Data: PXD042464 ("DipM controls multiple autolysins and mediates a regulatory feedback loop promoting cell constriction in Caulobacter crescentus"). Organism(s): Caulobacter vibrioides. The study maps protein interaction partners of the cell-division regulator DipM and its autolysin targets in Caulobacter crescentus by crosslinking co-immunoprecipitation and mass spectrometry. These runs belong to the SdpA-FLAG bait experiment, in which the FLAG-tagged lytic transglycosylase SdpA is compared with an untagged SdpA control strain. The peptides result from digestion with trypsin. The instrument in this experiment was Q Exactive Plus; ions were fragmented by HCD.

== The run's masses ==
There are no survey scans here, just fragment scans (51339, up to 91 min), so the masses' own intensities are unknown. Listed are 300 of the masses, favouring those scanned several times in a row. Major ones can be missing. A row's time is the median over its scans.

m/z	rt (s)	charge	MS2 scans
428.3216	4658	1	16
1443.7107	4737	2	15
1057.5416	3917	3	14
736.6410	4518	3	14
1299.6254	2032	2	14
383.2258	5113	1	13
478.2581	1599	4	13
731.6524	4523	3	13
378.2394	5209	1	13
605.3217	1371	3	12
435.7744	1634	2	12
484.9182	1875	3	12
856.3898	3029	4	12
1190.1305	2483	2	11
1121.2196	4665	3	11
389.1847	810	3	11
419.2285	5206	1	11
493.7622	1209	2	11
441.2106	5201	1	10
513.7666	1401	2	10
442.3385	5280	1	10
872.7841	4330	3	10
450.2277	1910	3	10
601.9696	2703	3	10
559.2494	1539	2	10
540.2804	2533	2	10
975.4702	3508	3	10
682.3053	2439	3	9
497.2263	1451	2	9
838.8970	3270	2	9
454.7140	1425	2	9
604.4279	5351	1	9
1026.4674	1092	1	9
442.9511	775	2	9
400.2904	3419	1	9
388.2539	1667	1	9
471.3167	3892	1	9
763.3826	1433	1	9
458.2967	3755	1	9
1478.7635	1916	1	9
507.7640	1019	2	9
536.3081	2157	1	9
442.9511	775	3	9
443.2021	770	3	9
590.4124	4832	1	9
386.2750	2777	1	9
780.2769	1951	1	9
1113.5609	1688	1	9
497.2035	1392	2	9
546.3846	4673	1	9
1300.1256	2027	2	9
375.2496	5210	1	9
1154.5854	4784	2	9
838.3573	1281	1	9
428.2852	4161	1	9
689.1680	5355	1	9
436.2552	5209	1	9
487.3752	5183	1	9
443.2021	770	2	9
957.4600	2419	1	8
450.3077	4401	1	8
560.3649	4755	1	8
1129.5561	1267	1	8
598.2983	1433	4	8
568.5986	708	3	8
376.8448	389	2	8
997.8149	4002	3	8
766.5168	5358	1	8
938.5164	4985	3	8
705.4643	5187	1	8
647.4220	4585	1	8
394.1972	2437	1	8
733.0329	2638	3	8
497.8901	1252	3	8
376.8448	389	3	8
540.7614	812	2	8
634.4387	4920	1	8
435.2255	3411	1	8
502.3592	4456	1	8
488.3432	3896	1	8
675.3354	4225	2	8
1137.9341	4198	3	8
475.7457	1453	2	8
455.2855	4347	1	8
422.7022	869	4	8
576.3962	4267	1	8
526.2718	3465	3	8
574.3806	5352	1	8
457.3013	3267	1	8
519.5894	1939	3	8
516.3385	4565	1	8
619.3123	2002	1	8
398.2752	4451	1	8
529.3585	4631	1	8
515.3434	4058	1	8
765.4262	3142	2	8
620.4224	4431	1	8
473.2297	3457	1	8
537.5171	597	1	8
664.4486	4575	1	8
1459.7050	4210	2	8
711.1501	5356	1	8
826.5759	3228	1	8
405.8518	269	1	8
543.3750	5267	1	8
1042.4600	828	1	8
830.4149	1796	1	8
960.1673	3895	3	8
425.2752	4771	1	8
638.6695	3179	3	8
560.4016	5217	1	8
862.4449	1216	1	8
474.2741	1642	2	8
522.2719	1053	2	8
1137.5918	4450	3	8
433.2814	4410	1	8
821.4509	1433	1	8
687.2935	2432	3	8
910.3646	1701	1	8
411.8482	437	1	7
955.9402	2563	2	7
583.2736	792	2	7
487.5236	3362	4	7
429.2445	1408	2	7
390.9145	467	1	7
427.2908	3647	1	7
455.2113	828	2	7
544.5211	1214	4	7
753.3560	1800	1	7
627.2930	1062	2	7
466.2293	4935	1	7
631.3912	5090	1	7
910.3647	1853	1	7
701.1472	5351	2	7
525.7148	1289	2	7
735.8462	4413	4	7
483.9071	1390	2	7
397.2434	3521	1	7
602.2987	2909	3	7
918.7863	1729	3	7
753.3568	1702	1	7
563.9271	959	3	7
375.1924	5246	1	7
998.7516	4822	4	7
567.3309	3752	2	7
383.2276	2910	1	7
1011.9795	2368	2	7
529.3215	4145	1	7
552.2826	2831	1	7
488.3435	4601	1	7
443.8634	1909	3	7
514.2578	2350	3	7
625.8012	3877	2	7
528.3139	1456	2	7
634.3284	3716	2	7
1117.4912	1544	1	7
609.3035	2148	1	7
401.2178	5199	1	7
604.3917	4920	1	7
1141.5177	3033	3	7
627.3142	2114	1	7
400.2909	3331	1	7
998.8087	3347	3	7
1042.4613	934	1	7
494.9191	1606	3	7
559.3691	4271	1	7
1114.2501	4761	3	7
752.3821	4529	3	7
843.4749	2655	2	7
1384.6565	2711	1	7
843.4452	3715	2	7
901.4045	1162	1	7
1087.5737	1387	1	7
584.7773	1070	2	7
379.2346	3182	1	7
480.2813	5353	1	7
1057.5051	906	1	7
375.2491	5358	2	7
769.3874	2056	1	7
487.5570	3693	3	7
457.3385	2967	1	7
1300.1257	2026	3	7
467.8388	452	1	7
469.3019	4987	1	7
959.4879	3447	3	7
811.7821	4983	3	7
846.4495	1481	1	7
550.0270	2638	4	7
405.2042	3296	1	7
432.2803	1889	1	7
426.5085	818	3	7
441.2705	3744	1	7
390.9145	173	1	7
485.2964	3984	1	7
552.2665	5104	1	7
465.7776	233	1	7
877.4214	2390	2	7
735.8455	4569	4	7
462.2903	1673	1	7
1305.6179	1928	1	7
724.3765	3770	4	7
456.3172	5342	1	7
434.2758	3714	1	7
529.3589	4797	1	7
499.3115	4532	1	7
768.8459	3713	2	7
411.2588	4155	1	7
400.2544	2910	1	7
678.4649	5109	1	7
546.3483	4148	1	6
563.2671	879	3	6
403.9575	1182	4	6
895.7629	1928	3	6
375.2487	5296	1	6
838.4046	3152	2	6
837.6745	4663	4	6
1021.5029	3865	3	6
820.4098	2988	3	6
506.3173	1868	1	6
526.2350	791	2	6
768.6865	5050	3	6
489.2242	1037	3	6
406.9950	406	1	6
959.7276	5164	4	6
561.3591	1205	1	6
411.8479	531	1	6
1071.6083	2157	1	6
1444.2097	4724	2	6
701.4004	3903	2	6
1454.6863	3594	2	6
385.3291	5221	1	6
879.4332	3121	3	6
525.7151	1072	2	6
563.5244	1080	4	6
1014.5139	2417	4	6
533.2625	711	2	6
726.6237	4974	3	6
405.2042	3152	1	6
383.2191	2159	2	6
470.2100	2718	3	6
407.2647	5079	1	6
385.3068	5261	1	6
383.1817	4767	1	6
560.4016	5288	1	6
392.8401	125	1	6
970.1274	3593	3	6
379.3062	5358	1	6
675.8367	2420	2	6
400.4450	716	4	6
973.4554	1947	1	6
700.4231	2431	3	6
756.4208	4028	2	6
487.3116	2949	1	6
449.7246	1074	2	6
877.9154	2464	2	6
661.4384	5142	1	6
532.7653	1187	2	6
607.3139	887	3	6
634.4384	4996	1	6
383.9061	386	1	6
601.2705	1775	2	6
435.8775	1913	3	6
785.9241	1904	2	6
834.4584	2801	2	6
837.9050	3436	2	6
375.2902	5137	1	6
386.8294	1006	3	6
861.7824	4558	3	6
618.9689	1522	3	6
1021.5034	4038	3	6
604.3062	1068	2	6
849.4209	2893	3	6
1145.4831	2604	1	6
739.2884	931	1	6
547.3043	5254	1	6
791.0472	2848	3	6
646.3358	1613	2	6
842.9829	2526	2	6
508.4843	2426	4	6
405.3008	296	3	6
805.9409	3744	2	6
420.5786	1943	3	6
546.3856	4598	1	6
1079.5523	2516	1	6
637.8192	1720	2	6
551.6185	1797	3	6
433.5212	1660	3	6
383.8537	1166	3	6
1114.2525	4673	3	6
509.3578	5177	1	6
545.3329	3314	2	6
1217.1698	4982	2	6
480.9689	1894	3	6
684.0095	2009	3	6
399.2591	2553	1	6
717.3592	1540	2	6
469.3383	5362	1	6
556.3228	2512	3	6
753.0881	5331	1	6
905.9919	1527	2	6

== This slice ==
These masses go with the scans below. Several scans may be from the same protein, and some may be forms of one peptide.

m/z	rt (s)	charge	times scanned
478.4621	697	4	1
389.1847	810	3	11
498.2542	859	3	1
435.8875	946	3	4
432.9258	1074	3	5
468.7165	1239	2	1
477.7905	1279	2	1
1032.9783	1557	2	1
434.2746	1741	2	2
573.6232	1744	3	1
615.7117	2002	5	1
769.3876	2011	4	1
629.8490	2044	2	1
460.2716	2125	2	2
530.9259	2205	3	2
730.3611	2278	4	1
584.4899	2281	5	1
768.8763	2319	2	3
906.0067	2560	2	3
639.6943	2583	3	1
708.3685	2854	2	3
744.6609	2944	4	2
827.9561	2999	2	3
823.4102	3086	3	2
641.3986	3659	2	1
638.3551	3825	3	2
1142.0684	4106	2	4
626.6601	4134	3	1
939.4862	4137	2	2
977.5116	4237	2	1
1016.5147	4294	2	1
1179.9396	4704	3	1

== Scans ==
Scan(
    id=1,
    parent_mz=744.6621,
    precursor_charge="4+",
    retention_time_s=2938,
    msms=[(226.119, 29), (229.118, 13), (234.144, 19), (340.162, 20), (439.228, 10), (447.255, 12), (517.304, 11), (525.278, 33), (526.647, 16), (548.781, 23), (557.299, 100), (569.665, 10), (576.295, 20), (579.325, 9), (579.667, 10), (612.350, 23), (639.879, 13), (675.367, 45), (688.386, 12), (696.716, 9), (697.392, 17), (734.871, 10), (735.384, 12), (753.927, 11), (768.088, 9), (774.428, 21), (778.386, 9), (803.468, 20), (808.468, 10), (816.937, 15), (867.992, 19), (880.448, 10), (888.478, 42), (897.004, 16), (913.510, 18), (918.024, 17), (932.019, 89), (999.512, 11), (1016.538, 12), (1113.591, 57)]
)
Fragment ions: 557.299 (y10 2+) | 932.019 (b18 2+) | 1113.591 (y10) | 675.367 (y6) | 888.478 (y8) | 525.278 (b5) | 226.119 (internal PQ) | 548.781 (y10-NH3 2+) | 774.428 (y7) | 803.468 (b15 2+) | 340.162 (internal PQN) | 576.295 (y5) | 234.144 (y2) | 867.992 (b16 2+) | 697.392 (b13 2+) | 229.118 (internal DL) | 639.879 (b12 2+) | 1016.538 (y9) | 447.255 (y4) | 688.386 (b13-H2O 2+) | 735.384 (y14 2+) | 753.927 (b14 2+) | 999.512 (y9-NH3) | 439.228 (internal PQNV) | 808.468 (b8) | 696.716 (b20 3+)
Hits:
#1 GVRPDLGLK(me)EAKDLVEGAPQNVVENVSK 35%
#2 GVRPDLGLKEAK(me)DLVEGAPQNVVENVSK 35%
#3 GVRPDLGLKE(me)AKDLVEGAPQNVVENVSK 15%
Source protein: Large ribosomal subunit protein bL12 (rplL, B8GZW2)

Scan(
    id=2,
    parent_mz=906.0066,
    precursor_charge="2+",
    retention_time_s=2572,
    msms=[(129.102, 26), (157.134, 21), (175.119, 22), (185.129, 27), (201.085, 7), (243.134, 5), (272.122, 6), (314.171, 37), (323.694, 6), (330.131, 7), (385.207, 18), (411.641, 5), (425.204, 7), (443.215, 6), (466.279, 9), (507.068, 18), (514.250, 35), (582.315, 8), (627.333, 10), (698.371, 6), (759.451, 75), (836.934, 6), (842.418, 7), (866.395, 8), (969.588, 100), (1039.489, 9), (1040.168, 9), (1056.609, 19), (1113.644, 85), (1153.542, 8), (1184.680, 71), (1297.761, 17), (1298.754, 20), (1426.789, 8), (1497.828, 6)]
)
Fragment ions: 969.588 (y8) | 1113.644 (y10) | 759.451 (y6) | 1184.680 (y11) | 314.171 (b3) | 514.250 (b5) | 185.129 (b2) | 175.119 (y1) | 157.134 (a2) | 1298.754 (y12 iso1) | 1056.609 (y9) | 385.207 (b4) | 1297.761 (y12) | 627.333 (b6) | 466.279 (y3) | 330.131 (internal EAE) | 201.085 (internal EA) | 842.418 (b9) | 1497.828 (y14) | 443.215 (internal LEAE) | 698.371 (b7) | 243.134 (internal LE)
Hits:
#1 ALEAELAGSPIPPVYKR 99%
Source protein: D-xylose 1-dehydrogenase (xylB, B8H1Z0)

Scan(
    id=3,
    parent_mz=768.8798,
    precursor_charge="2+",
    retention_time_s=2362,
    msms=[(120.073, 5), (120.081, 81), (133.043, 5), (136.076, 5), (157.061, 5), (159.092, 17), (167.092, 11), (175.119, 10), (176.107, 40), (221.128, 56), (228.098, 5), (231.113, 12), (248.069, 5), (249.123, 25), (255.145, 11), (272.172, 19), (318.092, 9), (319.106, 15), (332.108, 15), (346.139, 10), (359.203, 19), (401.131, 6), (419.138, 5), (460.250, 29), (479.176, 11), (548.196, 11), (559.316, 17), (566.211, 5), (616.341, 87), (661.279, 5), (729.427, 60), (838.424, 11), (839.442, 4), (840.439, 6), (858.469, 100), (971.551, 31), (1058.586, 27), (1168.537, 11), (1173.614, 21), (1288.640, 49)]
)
Fragment ions: 858.469 (y8) | 616.341 (y6) | 120.081 (immonium F) | 729.427 (y7) | 221.128 (a2) | 1288.640 (y12) | 971.551 (y9) | 460.250 (y4) | 1058.586 (y10) | 249.123 (b2) | 1173.614 (y11) | 272.172 (y2) | 359.203 (y3) | 559.316 (y5) | 332.108 (internal TDD) | 231.113 (b2-H2O) | 548.196 (b5-H2O) | 479.176 (b4) | 255.145 (y2-NH3) | 346.139 (b3-H2O) | 175.119 (y1) | 318.092 (internal DDS) | 661.279 (b6-H2O) | 419.138 (internal TDDS) | 566.211 (b5)
Hits:
#1 FTDDSIELGVTSPR 99%
Source protein: MA superfamily peptidase (CCNA_01122, A0A0H3C6I6)

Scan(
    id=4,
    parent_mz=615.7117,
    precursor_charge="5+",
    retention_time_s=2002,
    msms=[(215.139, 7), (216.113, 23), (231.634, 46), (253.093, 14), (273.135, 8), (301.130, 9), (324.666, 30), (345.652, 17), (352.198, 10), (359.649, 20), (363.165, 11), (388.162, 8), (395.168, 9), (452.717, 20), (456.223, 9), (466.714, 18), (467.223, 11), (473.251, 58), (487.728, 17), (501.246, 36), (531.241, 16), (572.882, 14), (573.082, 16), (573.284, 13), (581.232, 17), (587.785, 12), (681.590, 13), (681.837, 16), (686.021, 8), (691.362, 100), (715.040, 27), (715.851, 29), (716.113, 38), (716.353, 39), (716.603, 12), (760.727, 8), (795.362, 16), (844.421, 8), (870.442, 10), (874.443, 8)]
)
Fragment ions: 691.362 (y18 3+) | 231.634 (y3 2+) | 324.666 (y5 2+) | 715.040 (y19 3+) | 466.714 (b8 2+) | 487.728 (y8 2+) | 573.082 (y25 5+ iso1) | 531.241 (y9 2+) | 795.362 (b7) | 253.093 (internal HD) | 572.882 (y25 5+) | 573.284 (y25 5+ iso2) | 587.785 (y10 2+) | 467.223 (b4) | 352.198 (b3) | 874.443 (y15 2+) | 760.727 (y20 3+) | 215.139 (b2)
Hits:
#1 TLHDVNDHAPARPLSLYISPNDADMRR 90%
Source protein: MA superfamily peptidase (CCNA_01122, A0A0H3C6I6)

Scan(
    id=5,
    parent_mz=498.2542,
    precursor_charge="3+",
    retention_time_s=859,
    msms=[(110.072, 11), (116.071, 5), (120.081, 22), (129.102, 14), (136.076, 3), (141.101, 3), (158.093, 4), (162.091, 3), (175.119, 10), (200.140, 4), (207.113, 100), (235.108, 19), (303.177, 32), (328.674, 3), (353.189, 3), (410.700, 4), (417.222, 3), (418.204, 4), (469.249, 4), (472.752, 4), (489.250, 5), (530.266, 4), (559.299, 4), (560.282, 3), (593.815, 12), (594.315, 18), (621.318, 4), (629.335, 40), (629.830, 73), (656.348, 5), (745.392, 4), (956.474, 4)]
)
Fragment ions: 207.113 (a2) | 629.830 (y12 2+) | 303.177 (y3) | 120.081 (immonium F) | 235.108 (b2) | 594.315 (y11 2+) | 175.119 (y1) | 489.250 (y5) | 656.348 (y7-NH3) | 469.249 (y13 3+) | 621.318 (y12-NH3 2+) | 472.752 (y9 2+) | 410.700 (b7 2+) | 530.266 (y10 2+) | 418.204 (y4) | 158.093 (y1-NH3) | 200.140 (internal AK) | 353.189 (b6 2+) | 560.282 (y6) | 328.674 (y7-NH3 2+)
Hits:
#1 SFAKDRDLAAN(deam)AGR 98%
Source protein: General stress protein GsiB (CCNA_01236, A0A0H3C7G4)

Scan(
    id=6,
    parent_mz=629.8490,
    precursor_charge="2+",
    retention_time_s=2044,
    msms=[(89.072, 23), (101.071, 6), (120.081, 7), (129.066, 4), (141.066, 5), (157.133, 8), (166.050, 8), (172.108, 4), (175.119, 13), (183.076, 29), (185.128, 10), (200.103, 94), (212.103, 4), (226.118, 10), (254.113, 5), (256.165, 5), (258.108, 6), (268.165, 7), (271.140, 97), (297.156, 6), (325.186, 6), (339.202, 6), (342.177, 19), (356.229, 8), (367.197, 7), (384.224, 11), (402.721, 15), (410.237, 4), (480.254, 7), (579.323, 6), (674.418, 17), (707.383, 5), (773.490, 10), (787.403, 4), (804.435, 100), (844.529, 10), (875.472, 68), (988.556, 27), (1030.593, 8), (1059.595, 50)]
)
Fragment ions: 804.435 (y7) | 271.140 (b3) | 200.103 (b2) | 875.472 (y8) | 1059.595 (y10) | 183.076 (b2-NH3) | 988.556 (y9) | 402.721 (y7 2+) | 175.119 (y1) | 384.224 (b4) | 226.118 (internal PQ) | 185.128 (internal AI) | 157.133 (internal AI-CO) | 356.229 (a4) | 120.081 (immonium F) | 367.197 (b4-NH3) | 480.254 (y4) | 101.071 (immonium Q) | 297.156 (internal APQ) | 325.186 (internal PQV) | 579.323 (y5) | 707.383 (y6) | 256.165 (internal AIA) | 254.113 (b3-NH3) | 172.108 (a2) | 787.403 (y7-NH3) | 410.237 (internal IAPQ)
Hits:
#1 AQAIAPQVSAFR 99%
Source protein: MA superfamily peptidase (CCNA_01122, A0A0H3C6I6)
Probably co-isolated: GTAGEAVTLTIAR (2+, m/z 630.35): 674.418 (y6) | 773.490 (y7) | 844.529 (y8) | 1030.593 (y10)

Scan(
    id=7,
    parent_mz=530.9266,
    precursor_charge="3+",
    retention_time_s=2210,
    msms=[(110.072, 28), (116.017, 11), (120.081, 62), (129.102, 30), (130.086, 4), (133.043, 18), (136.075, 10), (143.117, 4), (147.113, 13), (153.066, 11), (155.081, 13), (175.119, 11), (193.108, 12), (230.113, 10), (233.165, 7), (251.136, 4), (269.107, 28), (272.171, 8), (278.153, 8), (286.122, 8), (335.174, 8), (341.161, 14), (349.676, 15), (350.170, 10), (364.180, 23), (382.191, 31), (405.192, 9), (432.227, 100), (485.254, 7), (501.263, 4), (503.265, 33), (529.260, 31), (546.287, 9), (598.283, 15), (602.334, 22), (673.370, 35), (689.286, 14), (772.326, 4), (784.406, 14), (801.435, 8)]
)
Fragment ions: 432.227 (y4) | 120.081 (immonium F) | 673.370 (y7) | 503.265 (y5) | 529.260 (b4) | 382.191 (b3) | 129.102 (y1-H2O) | 269.107 (b2) | 110.072 (immonium H) | 364.180 (b3-H2O) | 602.334 (y6) | 133.043 (immonium C(cam)) | 689.286 (b5) | 784.406 (y8-NH3) | 147.113 (y1) | 155.081 (internal PG) | 230.113 (internal TQ) | 278.153 (y2) | 286.122 (internal PGM) | 335.174 (y3) | 801.435 (y8) | 130.086 (y1-NH3) | 501.263 (a4) | 772.326 (b6-H2O)
Hits:
#1 HMLFC(cam)TQAVAPGMK 99%
Source protein: D-xylose 1-dehydrogenase (xylB, B8H1Z0)

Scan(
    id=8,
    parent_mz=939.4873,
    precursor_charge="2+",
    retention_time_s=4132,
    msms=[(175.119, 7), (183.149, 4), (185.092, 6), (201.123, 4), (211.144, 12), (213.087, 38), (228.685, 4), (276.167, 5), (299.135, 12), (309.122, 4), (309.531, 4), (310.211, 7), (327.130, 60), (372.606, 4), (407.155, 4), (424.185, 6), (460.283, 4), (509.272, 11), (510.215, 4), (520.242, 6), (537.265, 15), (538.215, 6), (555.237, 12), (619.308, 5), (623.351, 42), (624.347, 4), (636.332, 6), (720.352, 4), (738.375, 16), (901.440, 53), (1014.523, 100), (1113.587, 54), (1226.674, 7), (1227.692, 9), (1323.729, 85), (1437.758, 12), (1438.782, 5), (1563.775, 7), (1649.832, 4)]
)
Fragment ions: 1014.523 (y8) | 1323.729 (y11) | 327.130 (internal PDN) | 1113.587 (y9) | 901.440 (y7) | 623.351 (y5) | 213.087 (internal DP) | 738.375 (y6) | 537.265 (internal PDNPL) | 555.237 (b5) | 1437.758 (y12) | 211.144 (internal PL) | 1226.674 (y10) | 175.119 (y1) | 310.211 (internal PLV) | 636.332 (internal PDNPLV) | 538.215 (b5-NH3) | 185.092 (internal DP-CO) | 276.167 (y2) | 201.123 (a2) | 183.149 (internal PL-CO) | 1649.832 (y14) | 460.283 (y4)
Hits:
#1 LDPDNPLVLYDYALTR 99%
Source protein: MA superfamily peptidase (CCNA_01122, A0A0H3C6I6)

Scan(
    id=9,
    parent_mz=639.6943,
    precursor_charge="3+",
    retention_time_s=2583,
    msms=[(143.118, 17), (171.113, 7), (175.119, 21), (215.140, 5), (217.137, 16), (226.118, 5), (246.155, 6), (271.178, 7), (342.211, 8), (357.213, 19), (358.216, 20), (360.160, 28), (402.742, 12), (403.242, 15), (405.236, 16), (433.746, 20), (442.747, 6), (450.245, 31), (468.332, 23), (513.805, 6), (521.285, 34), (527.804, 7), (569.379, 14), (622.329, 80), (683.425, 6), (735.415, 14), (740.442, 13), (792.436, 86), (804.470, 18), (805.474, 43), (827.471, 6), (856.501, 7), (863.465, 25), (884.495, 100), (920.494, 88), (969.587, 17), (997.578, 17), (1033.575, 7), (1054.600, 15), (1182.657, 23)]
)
Fragment ions: 884.495 (b10) | 920.494 (y10) | 792.436 (y8) | 622.329 (y6) | 521.285 (y5) | 450.245 (y4) | 863.465 (y9) | 468.332 (b4) | 1182.657 (b14) | 175.119 (y1) | 433.746 (b10-H2O 2+) | 997.578 (b11) | 969.587 (a11) | 143.118 (internal GI-CO) | 405.236 (b9-H2O 2+) | 1054.600 (b12) | 735.415 (y7) | 569.379 (b5) | 740.442 (b8) | 342.211 (b7 2+) | 527.804 (b12 2+) | 1033.575 (y11) | 856.501 (a10) | 171.113 (internal GI) | 827.471 (b9) | 442.747 (b10 2+) | 683.425 (b7) | 246.155 (y2) | 215.140 (internal IT)
Hits:
#1 RVVITGGGSGIGAGLTAGFAR 99%
Source protein: D-xylose 1-dehydrogenase (xylB, B8H1Z0)

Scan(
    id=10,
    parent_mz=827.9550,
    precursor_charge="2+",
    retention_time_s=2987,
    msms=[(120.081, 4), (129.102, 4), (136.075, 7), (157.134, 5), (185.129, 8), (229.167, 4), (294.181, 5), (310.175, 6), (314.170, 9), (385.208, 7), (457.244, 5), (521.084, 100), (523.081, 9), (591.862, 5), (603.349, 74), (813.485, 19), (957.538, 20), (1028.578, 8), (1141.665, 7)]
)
Against scan 2, the neutral mass is about 156.10 Da lighter. Shared peaks include that scan's b2, b3 and b4. Moved by the same mass: that scan's y3 to 310.175 (y2 here), y6 to 603.349 (y5 here), y8 to 813.485 (y7 here), y10 to 957.538 (y9 here), y11 to 1028.578 (y10 here).
Fragment ions: 603.349 (y5) | 957.538 (y9) | 813.485 (y7) | 314.170 (b3) | 1028.578 (y10) | 185.129 (b2) | 136.075 (immonium Y) | 385.208 (b4) | 1141.665 (y11) | 310.175 (y2) | 157.134 (a2) | 457.244 (internal PPVY) | 294.181 (internal PPV) | 129.102 (y1-H2O)
Hits:
#1 ALEAELAGSPIPPVYK 99%
Source protein: D-xylose 1-dehydrogenase (xylB, B8H1Z0)

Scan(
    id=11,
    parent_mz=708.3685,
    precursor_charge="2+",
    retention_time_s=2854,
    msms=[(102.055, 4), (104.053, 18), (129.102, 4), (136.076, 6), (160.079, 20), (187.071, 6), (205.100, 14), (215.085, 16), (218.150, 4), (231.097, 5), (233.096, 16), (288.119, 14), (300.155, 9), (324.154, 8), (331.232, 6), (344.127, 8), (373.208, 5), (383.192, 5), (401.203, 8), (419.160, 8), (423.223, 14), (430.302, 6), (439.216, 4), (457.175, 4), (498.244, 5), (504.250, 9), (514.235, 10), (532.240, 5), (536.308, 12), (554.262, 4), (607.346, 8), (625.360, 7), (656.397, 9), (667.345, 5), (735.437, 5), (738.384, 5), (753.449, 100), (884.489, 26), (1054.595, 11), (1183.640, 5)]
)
Fragment ions: 753.449 (y7) | 884.489 (y8) | 104.053 (immonium M) | 215.085 (b2-H2O) | 233.096 (b2) | 205.100 (a2) | 423.223 (internal PPEV) | 288.119 (internal TEG) | 536.308 (internal PPEVL) | 1054.595 (y10) | 514.235 (b5-H2O) | 300.155 (internal EGL) | 504.250 (a5) | 656.397 (y6) | 344.127 (b3-H2O) | 401.203 (internal TEGL) | 419.160 (b4) | 607.346 (internal PPEVLA) | 324.154 (internal PPE) | 187.071 (internal EG) | 331.232 (y3) | 430.302 (y4) | 1183.640 (y11) | 532.240 (b5) | 231.097 (internal TE) | 735.437 (y7-H2O) | 218.150 (y2) | 129.102 (y1-H2O) | 102.055 (immonium E)
Hits:
#1 MTEGLMPPEVLAK 99%
Source protein: Short-chain alcohol dehydrogenase (CCNA_02178, A0A0H3C9R0)

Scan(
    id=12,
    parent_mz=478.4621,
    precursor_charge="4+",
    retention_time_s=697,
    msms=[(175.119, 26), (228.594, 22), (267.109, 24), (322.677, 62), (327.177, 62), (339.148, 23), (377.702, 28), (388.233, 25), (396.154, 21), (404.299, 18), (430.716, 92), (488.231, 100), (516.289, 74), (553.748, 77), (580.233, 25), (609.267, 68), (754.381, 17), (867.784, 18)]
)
Fragment ions: 488.231 (y8 2+) | 430.716 (y7 2+) | 553.748 (y9 2+) | 609.267 (y10-NH3 2+) | 322.677 (y5 2+) | 175.119 (y1) | 580.233 (b5) | 267.109 (internal HE) | 339.148 (b6 2+) | 396.154 (internal HEE)
Hits:
#1 SPHEEPQMDTDSERPR 90%
Source protein: General stress protein GsiB (CCNA_01236, A0A0H3C7G4)

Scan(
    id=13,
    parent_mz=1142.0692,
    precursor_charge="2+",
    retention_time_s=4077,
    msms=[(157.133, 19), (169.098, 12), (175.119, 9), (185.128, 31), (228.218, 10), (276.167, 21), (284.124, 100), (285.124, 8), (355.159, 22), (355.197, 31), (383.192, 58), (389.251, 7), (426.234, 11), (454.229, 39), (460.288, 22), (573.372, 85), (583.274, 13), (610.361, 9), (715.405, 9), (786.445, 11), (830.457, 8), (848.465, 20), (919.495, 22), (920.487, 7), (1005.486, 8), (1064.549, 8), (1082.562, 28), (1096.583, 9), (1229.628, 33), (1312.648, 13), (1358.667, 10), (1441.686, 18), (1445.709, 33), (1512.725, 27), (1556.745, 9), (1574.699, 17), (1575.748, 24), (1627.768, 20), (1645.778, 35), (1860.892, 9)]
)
Fragment ions: no ion series assigned
Hits: none found

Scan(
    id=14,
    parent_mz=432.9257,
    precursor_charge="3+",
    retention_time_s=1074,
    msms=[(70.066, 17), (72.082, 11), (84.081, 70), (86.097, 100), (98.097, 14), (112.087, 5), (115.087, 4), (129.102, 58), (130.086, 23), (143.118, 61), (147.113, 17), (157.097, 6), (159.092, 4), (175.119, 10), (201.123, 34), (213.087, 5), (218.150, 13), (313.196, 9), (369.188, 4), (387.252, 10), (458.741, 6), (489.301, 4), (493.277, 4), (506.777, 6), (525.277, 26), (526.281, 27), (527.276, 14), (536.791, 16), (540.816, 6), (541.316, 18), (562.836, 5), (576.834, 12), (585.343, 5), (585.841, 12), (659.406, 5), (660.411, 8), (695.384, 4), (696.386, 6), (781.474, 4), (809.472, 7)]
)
Fragment ions: 86.097 (immonium L/I) | 84.081 (immonium K-NH3) | 129.102 (a2) | 201.123 (y2-NH3) | 525.277 (b5) | 130.086 (y1-NH3) | 147.113 (y1) | 70.066 (immonium P) | 218.150 (y2) | 72.082 (immonium V) | 313.196 (b3) | 157.097 (b2) | 112.087 (immonium R-NH3) | 659.406 (y6) | 213.087 (internal PD) | 695.384 (b7) | 369.188 (internal RPD) | 489.301 (y4)
Hits:
#1 GVRPDLGLK(me)EAK 60%
#2 GVRPDLGLKE(me)AK 30%
Source protein: Large ribosomal subunit protein bL12 (rplL, B8GZW2)

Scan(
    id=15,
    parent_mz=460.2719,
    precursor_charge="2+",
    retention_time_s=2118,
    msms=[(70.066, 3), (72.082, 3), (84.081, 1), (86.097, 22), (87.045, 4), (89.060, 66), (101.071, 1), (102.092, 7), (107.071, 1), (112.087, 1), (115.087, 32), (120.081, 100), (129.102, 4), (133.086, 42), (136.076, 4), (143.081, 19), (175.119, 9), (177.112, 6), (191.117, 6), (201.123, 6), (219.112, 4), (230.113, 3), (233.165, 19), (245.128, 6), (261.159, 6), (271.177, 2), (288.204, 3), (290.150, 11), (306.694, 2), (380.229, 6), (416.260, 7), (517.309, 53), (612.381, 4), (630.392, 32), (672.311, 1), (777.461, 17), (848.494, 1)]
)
Fragment ions: 120.081 (immonium F) | 517.309 (y4) | 630.392 (y5) | 115.087 (a2) | 86.097 (immonium L/I) | 233.165 (internal FL-CO) | 143.081 (b2) | 777.461 (y6) | 290.150 (b3) | 175.119 (y1) | 416.260 (y3) | 380.229 (y6-H2O 2+) | 191.117 (internal AF-CO) | 261.159 (internal FL) | 219.112 (internal AF) | 612.381 (y5-H2O) | 288.204 (y2) | 230.113 (internal TQ) | 306.694 (y5-H2O 2+) | 271.177 (y2-NH3) | 101.071 (immonium Q) | 848.494 (y7) | 112.087 (immonium R-NH3)
Hits:
#1 AAFLTQIR 99%
Source protein: MA superfamily peptidase (CCNA_01122, A0A0H3C6I6)

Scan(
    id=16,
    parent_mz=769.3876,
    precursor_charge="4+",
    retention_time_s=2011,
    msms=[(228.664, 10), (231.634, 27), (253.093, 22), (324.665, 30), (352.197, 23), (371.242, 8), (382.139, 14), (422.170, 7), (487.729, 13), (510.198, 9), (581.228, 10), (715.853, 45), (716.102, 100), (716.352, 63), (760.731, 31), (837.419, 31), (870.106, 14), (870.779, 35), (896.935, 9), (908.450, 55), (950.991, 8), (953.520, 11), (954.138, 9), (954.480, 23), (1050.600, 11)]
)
The same neutral mass as scan 4, at another charge and at about the same time. The peaks in common include that scan's b3, y3 2+, y5 2+, y8 2+ and y20 3+.
Fragment ions: 716.102 (y25 4+ iso1) | 716.352 (y25 4+ iso2) | 908.450 (y24 3+) | 715.853 (y25 4+) | 760.731 (y20 3+) | 324.665 (y5 2+) | 231.634 (y3 2+) | 954.480 (y25 3+ iso1) | 352.197 (b3) | 870.106 (y23 3+) | 487.729 (y8 2+) | 954.138 (y25 3+) | 950.991 (b17 2+)
Hits:
#1 TLHDVNDHAPARPLSLYISPNDADMRR 90%
Source protein: MA superfamily peptidase (CCNA_01122, A0A0H3C6I6)

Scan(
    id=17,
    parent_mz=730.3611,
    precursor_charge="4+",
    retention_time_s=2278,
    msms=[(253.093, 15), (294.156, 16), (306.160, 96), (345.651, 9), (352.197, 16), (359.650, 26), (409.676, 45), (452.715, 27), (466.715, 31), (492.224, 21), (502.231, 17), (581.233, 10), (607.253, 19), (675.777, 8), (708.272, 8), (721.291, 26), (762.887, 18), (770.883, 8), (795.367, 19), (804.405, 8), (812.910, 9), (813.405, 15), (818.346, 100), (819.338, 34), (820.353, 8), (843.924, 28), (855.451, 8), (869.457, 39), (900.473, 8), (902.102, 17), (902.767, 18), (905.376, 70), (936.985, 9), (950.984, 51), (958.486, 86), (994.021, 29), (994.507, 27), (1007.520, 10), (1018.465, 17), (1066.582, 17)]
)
Compared with scan 16, this peptide measures about 156.11 Da lighter. Shared peaks include that scan's b3 and b17 2+. Shifted by that mass, divided by the ion's charge: that scan's y8 2+ to 409.676 (y7 2+ here), y25 3+ to 902.102 (y24 3+ here).
Fragment ions: 818.346 (y7) | 306.160 (y2) | 958.486 (y17 2+) | 905.376 (y8) | 950.984 (b17 2+) | 409.676 (y7 2+) | 869.457 (b16 2+) | 466.715 (b8 2+) | 994.021 (y18 2+) | 721.291 (y6) | 492.224 (y4) | 795.367 (b7) | 607.253 (y5) | 902.102 (y24 3+) | 1018.465 (y9) | 502.231 (b9 2+) | 352.197 (b3) | 253.093 (internal HD) | 813.405 (b15 2+ iso1) | 1007.520 (b18 2+) | 812.910 (b15 2+) | 804.405 (b15-NH3 2+)
Hits:
#1 TLHDVNDHAPARPLSLYISPNDADMR 99%
Source protein: MA superfamily peptidase (CCNA_01122, A0A0H3C6I6)

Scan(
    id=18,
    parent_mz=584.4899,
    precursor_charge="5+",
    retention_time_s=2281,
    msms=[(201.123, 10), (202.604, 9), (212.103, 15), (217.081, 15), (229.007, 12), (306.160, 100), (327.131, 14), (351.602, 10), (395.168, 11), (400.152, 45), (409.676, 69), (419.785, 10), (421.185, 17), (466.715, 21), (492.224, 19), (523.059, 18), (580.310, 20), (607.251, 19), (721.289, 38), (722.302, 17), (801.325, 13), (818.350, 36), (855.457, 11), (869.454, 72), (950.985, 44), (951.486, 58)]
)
Same neutral mass as scan 17, at another charge and at about the same time. Recurring here: that scan's b16 2+, b17 2+, y2, y4, y5, y6, y7 and y7 2+.
Fragment ions: 306.160 (y2) | 869.454 (b16 2+) | 409.676 (y7 2+) | 951.486 (b17 2+ iso1) | 950.985 (b17 2+) | 721.289 (y6) | 818.350 (y7) | 466.715 (b8 2+) | 492.224 (y4) | 607.251 (y5) | 421.185 (y3) | 212.103 (internal PN) | 327.131 (internal PND) | 801.325 (y7-NH3) | 201.123 (internal LS)
Hits:
#1 TLHDVNDHAPARPLSLYISPNDADMR 90%
Source protein: MA superfamily peptidase (CCNA_01122, A0A0H3C6I6)

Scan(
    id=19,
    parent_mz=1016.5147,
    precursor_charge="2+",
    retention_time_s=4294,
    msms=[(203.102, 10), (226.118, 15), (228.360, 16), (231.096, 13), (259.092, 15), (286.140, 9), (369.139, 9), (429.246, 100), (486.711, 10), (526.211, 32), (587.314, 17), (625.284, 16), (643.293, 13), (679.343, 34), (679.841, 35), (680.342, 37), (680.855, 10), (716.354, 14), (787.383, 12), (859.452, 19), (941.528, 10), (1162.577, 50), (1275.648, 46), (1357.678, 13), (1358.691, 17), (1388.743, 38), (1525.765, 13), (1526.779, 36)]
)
Fragment ions: no ion series assigned
Hits: unidentified

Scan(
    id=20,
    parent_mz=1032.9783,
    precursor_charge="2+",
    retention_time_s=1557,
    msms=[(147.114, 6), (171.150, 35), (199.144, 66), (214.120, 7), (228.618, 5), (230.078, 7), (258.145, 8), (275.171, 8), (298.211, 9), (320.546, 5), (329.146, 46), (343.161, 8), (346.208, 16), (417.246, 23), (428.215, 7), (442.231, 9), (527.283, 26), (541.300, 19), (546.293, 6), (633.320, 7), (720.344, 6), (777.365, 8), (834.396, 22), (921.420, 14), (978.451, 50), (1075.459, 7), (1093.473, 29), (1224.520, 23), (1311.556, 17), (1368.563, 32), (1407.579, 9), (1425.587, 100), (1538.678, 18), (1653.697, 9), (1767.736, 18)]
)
Fragment ions: 1425.587 (y16) | 199.144 (b2) | 978.451 (y11) | 329.146 (internal VND) | 171.150 (a2) | 1368.563 (y15) | 1093.473 (y12) | 527.283 (b5) | 417.246 (y4) | 1224.520 (y13) | 834.396 (y9) | 1538.678 (y17) | 1767.736 (y19) | 1311.556 (y14) | 346.208 (y3) | 921.420 (y10) | 442.231 (internal VNDL) | 1407.579 (y16-H2O) | 298.211 (b3) | 1653.697 (y18) | 275.171 (y2) | 258.145 (y2-NH3) | 343.161 (internal NDL) | 777.365 (y8) | 230.078 (internal ND) | 214.120 (internal VN) | 633.320 (y6) | 1075.459 (y12-H2O) | 428.215 (internal VVND) | 147.114 (y1) | 720.344 (y7) | 546.293 (y5)
Hits:
#1 VVVNDLGGSMDGSGGSSEAAQK 99%
Source protein: Short-chain alcohol dehydrogenase (CCNA_02178, A0A0H3C9R0)

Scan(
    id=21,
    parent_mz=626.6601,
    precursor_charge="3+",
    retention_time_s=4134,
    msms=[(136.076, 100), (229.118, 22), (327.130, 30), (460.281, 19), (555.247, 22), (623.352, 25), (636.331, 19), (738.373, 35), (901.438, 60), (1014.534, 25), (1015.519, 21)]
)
Same neutral mass as scan 8, at another charge and at about the same time. Recurring here: that scan's b5, y4, y5, y6, y7 and y8.
Fragment ions: 136.076 (immonium Y) | 901.438 (y7) | 738.373 (y6) | 327.130 (internal PDN) | 623.352 (y5) | 1014.534 (y8) | 229.118 (b2) | 555.247 (b5) | 636.331 (internal PDNPLV) | 460.281 (y4)
Hits:
#1 LDPDNPLVLYDYALTR 90%
Source protein: MA superfamily peptidase (CCNA_01122, A0A0H3C6I6)

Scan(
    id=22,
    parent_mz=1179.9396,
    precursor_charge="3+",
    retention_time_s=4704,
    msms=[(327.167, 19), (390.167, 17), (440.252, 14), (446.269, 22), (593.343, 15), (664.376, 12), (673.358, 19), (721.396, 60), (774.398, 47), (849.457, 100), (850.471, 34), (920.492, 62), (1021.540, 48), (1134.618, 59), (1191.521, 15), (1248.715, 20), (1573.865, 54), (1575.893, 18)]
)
Fragment ions: 849.457 (y9) | 920.492 (y10) | 721.396 (y7) | 1134.618 (y12) | 1573.865 (y17) | 1021.540 (y11) | 774.398 (b7) | 446.269 (y4) | 327.167 (internal APTG) | 673.358 (b6) | 390.167 (internal PEY) | 593.343 (y5) | 440.252 (internal PTGAI) | 664.376 (y6)
Hits:
#1 LAPEYVTPGVVYLC(cam)SDEAPTGAILTAGAGAFALSR 90%
Source protein: Short-chain alcohol dehydrogenase (CCNA_02178, A0A0H3C9R0)

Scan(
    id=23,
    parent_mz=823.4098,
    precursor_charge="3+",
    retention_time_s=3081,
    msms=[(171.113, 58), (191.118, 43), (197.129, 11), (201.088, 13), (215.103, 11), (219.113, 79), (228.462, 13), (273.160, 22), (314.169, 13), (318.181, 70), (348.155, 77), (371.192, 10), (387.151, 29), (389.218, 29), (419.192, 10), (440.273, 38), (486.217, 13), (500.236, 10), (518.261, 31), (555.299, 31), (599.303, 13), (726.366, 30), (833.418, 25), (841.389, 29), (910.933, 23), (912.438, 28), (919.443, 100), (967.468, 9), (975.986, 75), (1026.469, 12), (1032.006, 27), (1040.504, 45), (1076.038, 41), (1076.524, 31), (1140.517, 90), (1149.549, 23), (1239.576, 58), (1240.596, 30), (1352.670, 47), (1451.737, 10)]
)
Fragment ions: 919.443 (y17 2+) | 1140.517 (y10) | 219.113 (internal FA) | 348.155 (internal FAE) | 975.986 (y18 2+) | 318.181 (b3) | 171.113 (b2) | 1239.576 (y11) | 1352.670 (y12) | 1040.504 (y19 2+) | 191.118 (internal FA-CO) | 440.273 (y3) | 555.299 (y4) | 518.261 (b5) | 726.366 (y13 2+) | 389.218 (b4) | 841.389 (y7) | 387.151 (internal GDVD) | 912.438 (y8) | 833.418 (y15 2+) | 910.933 (y17-NH3 2+) | 1149.549 (y21 2+) | 201.088 (internal AE) | 314.169 (internal AEI) | 1026.469 (y9) | 215.103 (internal DV) | 1451.737 (y13) | 371.192 (internal AEIG) | 967.468 (y18-NH3 2+)
Hits:
#1 AVFAEIGDVDVLVNNAGNDDRHK 99%
Source protein: D-xylose 1-dehydrogenase (xylB, B8H1Z0)

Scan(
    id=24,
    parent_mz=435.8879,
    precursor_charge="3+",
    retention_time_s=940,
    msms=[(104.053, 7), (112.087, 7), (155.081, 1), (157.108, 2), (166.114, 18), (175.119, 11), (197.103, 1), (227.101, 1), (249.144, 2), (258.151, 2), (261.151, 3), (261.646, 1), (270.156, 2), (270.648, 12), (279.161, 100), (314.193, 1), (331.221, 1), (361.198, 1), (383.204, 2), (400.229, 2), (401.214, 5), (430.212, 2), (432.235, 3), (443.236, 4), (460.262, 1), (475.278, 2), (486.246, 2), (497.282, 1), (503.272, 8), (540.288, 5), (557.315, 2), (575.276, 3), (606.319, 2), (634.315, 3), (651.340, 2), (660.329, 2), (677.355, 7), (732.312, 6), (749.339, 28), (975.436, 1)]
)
Fragment ions: 279.161 (y4 2+) | 749.339 (b7) | 166.114 (y2 2+) | 270.648 (y4-NH3 2+) | 175.119 (y1) | 503.272 (b5) | 104.053 (immonium M) | 112.087 (immonium R-NH3) | 732.312 (b7-NH3) | 540.288 (y4-NH3) | 443.236 (y3-NH3) | 432.235 (b4) | 575.276 (y10 2+) | 634.315 (b6) | 157.108 (y1-H2O) | 475.278 (a5) | 557.315 (y4) | 270.156 (y4-H2O 2+) | 430.212 (p-NH3 3+) | 383.204 (internal PER) | 486.246 (b5-NH3) | 606.319 (a6) | 314.193 (y2-NH3) | 331.221 (y2) | 460.262 (y3) | 197.103 (b2-NH3) | 227.101 (internal PE) | 361.198 (b3) | 975.436 (b9)
Hits:
#1 RGFAAMDPERR 99%
Source protein: General stress protein GsiB (CCNA_01236, A0A0H3C7G4)

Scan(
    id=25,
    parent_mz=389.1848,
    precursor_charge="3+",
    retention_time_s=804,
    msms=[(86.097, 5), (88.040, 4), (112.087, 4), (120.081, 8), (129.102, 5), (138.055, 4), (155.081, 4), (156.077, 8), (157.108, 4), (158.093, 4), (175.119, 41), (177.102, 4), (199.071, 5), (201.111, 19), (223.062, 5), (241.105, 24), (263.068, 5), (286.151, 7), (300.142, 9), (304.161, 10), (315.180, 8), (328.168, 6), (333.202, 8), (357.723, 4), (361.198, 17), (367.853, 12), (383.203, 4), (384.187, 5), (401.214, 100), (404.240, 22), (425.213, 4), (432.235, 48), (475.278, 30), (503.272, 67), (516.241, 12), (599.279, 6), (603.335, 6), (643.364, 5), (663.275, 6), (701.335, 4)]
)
Compared with scan 24, the neutral mass is about 140.11 Da lighter. Recurring here: scan 24's b3, b4, b5 and y1.
Fragment ions: 401.214 (y3) | 503.272 (b5) | 432.235 (b4) | 175.119 (y1) | 475.278 (a5) | 404.240 (a4) | 201.111 (y3 2+) | 361.198 (b3) | 516.241 (y4) | 367.853 (p-CH4SO 3+) | 304.161 (y2) | 333.202 (a3) | 120.081 (immonium F) | 286.151 (y2-H2O) | 599.279 (y5-CH4SO) | 663.275 (y5) | 384.187 (y3-NH3) | 263.068 (internal M(ox)D) | 157.108 (y1-H2O) | 88.040 (immonium D) | 701.335 (b7-CH4SO) | 112.087 (immonium R-NH3) | 383.203 (y3-H2O) | 158.093 (y1-NH3)
Hits:
#1 RGFAAM(ox)DPER 99%
Source protein: General stress protein GsiB (CCNA_01236, A0A0H3C7G4)

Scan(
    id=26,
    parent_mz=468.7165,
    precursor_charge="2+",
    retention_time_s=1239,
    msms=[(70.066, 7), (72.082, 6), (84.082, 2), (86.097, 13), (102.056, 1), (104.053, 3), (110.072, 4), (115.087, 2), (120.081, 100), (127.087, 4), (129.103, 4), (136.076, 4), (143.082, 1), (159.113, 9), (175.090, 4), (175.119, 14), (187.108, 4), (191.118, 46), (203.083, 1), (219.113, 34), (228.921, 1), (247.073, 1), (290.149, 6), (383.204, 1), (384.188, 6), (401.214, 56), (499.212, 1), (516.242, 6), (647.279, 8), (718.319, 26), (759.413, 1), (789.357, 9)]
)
Compared with scan 25, this peptide measures about 229.11 Da lighter. The peaks in common include that scan's y1, y3 and y4.
Fragment ions: 120.081 (immonium F) | 401.214 (y3) | 191.118 (a2) | 219.113 (b2) | 718.319 (y6) | 175.119 (y1) | 789.357 (y7) | 647.279 (y5) | 70.066 (immonium P) | 516.242 (y4) | 290.149 (b3) | 384.188 (y3-NH3) | 175.090 (internal AM-CO) | 104.053 (immonium M) | 115.087 (internal AA-CO) | 102.056 (immonium E) | 143.082 (internal AA) | 383.204 (y3-H2O) | 499.212 (y4-NH3) | 247.073 (internal MD) | 203.083 (internal AM)
Hits:
#1 FAAMDPER 99%
Source protein: General stress protein GsiB (CCNA_01236, A0A0H3C7G4)

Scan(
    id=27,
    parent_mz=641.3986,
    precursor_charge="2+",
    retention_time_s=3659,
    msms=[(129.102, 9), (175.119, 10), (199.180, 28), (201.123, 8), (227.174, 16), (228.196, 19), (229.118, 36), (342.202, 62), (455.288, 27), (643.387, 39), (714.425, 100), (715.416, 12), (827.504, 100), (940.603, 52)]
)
Fragment ions: 827.504 (y8) | 714.425 (y7) | 342.202 (b3) | 940.603 (y9) | 643.387 (y6) | 229.118 (b2) | 199.180 (internal IL-CO) | 455.288 (b4) | 227.174 (internal IL) | 175.119 (y1) | 201.123 (a2)
Hits:
#1 IDILIANAGILR 99%
Source protein: Short-chain alcohol dehydrogenase (CCNA_02178, A0A0H3C9R0)

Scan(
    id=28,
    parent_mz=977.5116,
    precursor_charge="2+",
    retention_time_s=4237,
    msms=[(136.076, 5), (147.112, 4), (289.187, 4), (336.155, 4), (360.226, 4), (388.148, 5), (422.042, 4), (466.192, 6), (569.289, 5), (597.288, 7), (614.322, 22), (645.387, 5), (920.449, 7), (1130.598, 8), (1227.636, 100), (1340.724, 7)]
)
Fragment ions: 1227.636 (y10) | 614.322 (b6) | 1130.598 (y9) | 1340.724 (y11) | 597.288 (b6-NH3) | 920.449 (y7) | 388.148 (internal NSAD)
Hits:
#1 LNSADLLPPITWSELER 90%
Source protein: Uncharacterized protein (CCNA_03941, A0A0H3IZC6)

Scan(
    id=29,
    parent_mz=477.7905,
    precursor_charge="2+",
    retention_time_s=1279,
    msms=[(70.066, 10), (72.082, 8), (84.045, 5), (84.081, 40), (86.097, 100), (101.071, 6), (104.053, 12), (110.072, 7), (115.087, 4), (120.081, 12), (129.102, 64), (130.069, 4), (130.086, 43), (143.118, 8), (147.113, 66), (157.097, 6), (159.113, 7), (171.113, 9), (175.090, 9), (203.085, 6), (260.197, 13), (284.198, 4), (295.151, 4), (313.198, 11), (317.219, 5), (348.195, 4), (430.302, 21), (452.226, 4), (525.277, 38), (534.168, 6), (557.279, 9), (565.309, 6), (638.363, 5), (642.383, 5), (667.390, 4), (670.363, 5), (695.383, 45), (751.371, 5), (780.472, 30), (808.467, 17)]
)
Fragment ions: 86.097 (immonium L/I) | 147.113 (y1) | 129.102 (a2) | 695.383 (b7) | 130.086 (y1-NH3) | 84.081 (immonium K-NH3) | 525.277 (b5) | 780.472 (y7-H2O) | 430.302 (y4) | 808.467 (b8) | 260.197 (y2) | 313.198 (b3) | 70.066 (immonium P) | 171.113 (internal LG) | 72.082 (immonium V) | 143.118 (internal LG-CO) | 157.097 (b2) | 642.383 (y6) | 317.219 (y3) | 638.363 (b6) | 284.198 (internal LGL) | 667.390 (a7) | 348.195 (b7 2+)
Hits:
#1 GVRPDLGLK 99%
Source protein: Large ribosomal subunit protein bL12 (rplL, B8GZW2)

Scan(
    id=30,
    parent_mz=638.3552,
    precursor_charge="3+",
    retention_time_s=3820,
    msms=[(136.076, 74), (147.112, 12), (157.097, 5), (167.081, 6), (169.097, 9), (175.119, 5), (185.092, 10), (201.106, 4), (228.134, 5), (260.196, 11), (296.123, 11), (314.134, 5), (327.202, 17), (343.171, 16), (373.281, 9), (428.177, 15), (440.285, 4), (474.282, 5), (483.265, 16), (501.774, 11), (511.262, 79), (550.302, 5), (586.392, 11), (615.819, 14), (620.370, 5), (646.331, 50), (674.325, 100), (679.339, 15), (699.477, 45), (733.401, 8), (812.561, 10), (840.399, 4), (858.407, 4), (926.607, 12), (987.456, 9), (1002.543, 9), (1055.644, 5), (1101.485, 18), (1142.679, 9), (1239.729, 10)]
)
Fragment ions: 674.325 (b6) | 511.262 (b5) | 136.076 (immonium Y) | 646.331 (a6) | 699.477 (y6) | 1101.485 (b10) | 327.202 (internal LNV) | 483.265 (a5) | 343.171 (b3) | 428.177 (internal PSEN) | 926.607 (y8) | 147.112 (y1) | 296.123 (internal PSE-H2O) | 260.196 (y2) | 586.392 (y5) | 185.092 (internal PS) | 1239.729 (y11) | 812.561 (y7) | 373.281 (y3) | 1142.679 (y10) | 987.456 (b9) | 169.097 (internal PA) | 167.081 (internal PS-H2O) | 1055.644 (y9) | 228.134 (internal NI) | 620.370 (y11 2+) | 314.134 (internal PSE) | 157.097 (internal PS-CO) | 840.399 (b8-H2O) | 858.407 (b8) | 440.285 (internal ILNV)
Hits:
#1 RGEPAYPSENILNVLLK 99%
Source protein: MA superfamily peptidase (CCNA_01122, A0A0H3C6I6)

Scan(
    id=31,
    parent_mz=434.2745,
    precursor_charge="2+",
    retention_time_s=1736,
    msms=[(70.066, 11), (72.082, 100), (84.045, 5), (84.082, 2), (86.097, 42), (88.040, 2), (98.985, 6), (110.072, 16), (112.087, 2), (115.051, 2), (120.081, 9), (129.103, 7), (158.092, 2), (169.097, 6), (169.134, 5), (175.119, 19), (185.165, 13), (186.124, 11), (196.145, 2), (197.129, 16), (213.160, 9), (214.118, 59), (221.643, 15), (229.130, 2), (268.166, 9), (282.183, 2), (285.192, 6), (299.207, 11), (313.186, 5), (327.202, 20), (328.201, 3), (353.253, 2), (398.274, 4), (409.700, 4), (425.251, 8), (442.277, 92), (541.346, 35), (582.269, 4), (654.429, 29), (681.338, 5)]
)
Fragment ions: 72.082 (immonium V) | 442.277 (y4) | 214.118 (b3) | 86.097 (immonium L/I) | 541.346 (y5) | 654.429 (y6) | 327.202 (b4) | 175.119 (y1) | 197.129 (internal VP) | 221.643 (y4 2+) | 185.165 (internal VL-CO) | 186.124 (a3) | 70.066 (immonium P) | 299.207 (a4) | 213.160 (internal VL) | 268.166 (internal PVA) | 425.251 (y4-NH3) | 169.134 (internal VP-CO) | 328.201 (y3-NH3) | 158.092 (y1-NH3) | 115.051 (b2) | 112.087 (immonium R-NH3) | 229.130 (y2-NH3)
Hits:
#1 GGVLVPVAR 99%
Source protein: Signal recognition particle receptor FtsY (ftsY, A0A0H3CEE0)

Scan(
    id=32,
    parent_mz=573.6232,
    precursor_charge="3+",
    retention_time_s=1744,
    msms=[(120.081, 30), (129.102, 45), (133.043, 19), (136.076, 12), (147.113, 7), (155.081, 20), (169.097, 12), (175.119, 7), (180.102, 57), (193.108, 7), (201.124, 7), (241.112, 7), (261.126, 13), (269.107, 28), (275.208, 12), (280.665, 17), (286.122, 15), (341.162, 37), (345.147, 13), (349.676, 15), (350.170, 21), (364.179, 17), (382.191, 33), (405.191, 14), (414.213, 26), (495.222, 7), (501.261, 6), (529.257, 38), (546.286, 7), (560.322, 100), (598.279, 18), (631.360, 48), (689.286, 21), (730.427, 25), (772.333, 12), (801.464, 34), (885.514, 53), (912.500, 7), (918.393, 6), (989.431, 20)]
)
Compared with scan 7, the neutral mass is about 128.09 Da heavier. Recurring here: scan 7's b2, b3, b4, b5 and y1. Moved by the same mass: scan 7's y4 to 560.322 (y5 here), y5 to 631.360 (y6 here), y6 to 730.427 (y7 here), y7 to 801.464 (y8 here).
Fragment ions: 560.322 (y5) | 631.360 (y6) | 129.102 (y1-H2O) | 529.257 (b4) | 801.464 (y8) | 382.191 (b3) | 120.081 (immonium F) | 269.107 (b2) | 414.213 (internal PGMK) | 730.427 (y7) | 689.286 (b5) | 989.431 (b8) | 155.081 (internal PG) | 133.043 (immonium C(cam)) | 280.665 (y5 2+) | 364.179 (b3-H2O) | 286.122 (internal PGM) | 345.147 (b5 2+) | 275.208 (y2) | 169.097 (internal AP) | 772.333 (b6-H2O) | 495.222 (b8 2+) | 147.113 (y1) | 912.500 (y9-NH3) | 241.112 (a2) | 501.261 (a4) | 918.393 (b7)
Hits:
#1 HMLFC(cam)TQAVAPGMKK 99%
Source protein: D-xylose 1-dehydrogenase (xylB, B8H1Z0)

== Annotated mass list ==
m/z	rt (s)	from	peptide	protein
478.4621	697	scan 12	SPHEEPQMDTDSERPR	General stress protein GsiB (A0A0H3C7G4)
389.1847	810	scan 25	RGFAAM(ox)DPER	General stress protein GsiB (A0A0H3C7G4)
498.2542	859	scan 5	SFAKDRDLAAN(deam)AGR	General stress protein GsiB (A0A0H3C7G4)
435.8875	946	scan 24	RGFAAMDPERR	General stress protein GsiB (A0A0H3C7G4)
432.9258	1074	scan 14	GVRPDLGLK(me)EAK (site uncertain)	rplL
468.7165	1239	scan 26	FAAMDPER	General stress protein GsiB (A0A0H3C7G4)
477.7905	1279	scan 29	GVRPDLGLK	rplL
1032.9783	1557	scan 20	VVVNDLGGSMDGSGGSSEAAQK	Short-chain alcohol dehydrogenase (A0A0H3C9R0)
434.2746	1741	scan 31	GGVLVPVAR	ftsY
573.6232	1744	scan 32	HMLFC(cam)TQAVAPGMKK	xylB
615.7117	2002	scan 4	TLHDVNDHAPARPLSLYISPNDADMRR	MA superfamily peptidase (A0A0H3C6I6)
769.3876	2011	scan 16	TLHDVNDHAPARPLSLYISPNDADMRR	MA superfamily peptidase (A0A0H3C6I6)
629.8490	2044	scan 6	AQAIAPQVSAFR	MA superfamily peptidase (A0A0H3C6I6)
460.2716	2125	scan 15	AAFLTQIR	MA superfamily peptidase (A0A0H3C6I6)
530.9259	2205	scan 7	HMLFC(cam)TQAVAPGMK	xylB
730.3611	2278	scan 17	TLHDVNDHAPARPLSLYISPNDADMR	MA superfamily peptidase (A0A0H3C6I6)
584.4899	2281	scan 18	TLHDVNDHAPARPLSLYISPNDADMR	MA superfamily peptidase (A0A0H3C6I6)
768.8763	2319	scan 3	FTDDSIELGVTSPR	MA superfamily peptidase (A0A0H3C6I6)
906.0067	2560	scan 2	ALEAELAGSPIPPVYKR	xylB
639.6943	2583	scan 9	RVVITGGGSGIGAGLTAGFAR	xylB
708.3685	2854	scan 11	MTEGLMPPEVLAK	Short-chain alcohol dehydrogenase (A0A0H3C9R0)
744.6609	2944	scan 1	GVRPDLGLK(me)EAKDLVEGAPQNVVENVSK (site uncertain)	rplL
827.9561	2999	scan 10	ALEAELAGSPIPPVYK	xylB
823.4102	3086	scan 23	AVFAEIGDVDVLVNNAGNDDRHK	xylB
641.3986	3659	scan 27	IDILIANAGILR	Short-chain alcohol dehydrogenase (A0A0H3C9R0)
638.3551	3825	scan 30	RGEPAYPSENILNVLLK	MA superfamily peptidase (A0A0H3C6I6)
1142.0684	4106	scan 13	unassigned	-
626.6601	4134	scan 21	LDPDNPLVLYDYALTR	MA superfamily peptidase (A0A0H3C6I6)
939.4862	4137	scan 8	LDPDNPLVLYDYALTR	MA superfamily peptidase (A0A0H3C6I6)
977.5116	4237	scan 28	LNSADLLPPITWSELER	Uncharacterized protein (A0A0H3IZC6)
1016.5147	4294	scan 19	unassigned	-
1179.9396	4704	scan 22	LAPEYVTPGVVYLC(cam)SDEAPTGAILTAGAGAFALSR	Short-chain alcohol dehydrogenase (A0A0H3C9R0)

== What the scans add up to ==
- Scans 1, 14 and 29: 3 peptides of Large ribosomal subunit protein bL12 (rplL, B8GZW2). These scans cover residues 80-107 of its 127 residues.
- Scans 2, 7, 9, 10, 23 and 32: 6 peptides of D-xylose 1-dehydrogenase (xylB, B8H1Z0). These scans cover residues 13-33, 50-66, 77-99 and 118-132 of its 248 residues.
- Scans 3, 4, 6, 8, 15, 16, 17, 18, 21 and 30: 7 peptides of MA superfamily peptidase (CCNA_01122, A0A0H3C6I6). These scans cover residues 69-95, 165-178, 314-321 and 403-447 of its 511 residues.
- Scans 5, 12, 24, 25 and 26: 5 peptides of General stress protein GsiB (CCNA_01236, A0A0H3C7G4). These scans cover residues 3-18, 21-31 and 48-61 of its 77 residues.
- Scans 11, 20, 22 and 27: 4 peptides of Short-chain alcohol dehydrogenase (CCNA_02178, A0A0H3C9R0). These scans cover residues 35-56, 95-106 and 202-249 of its 301 residues.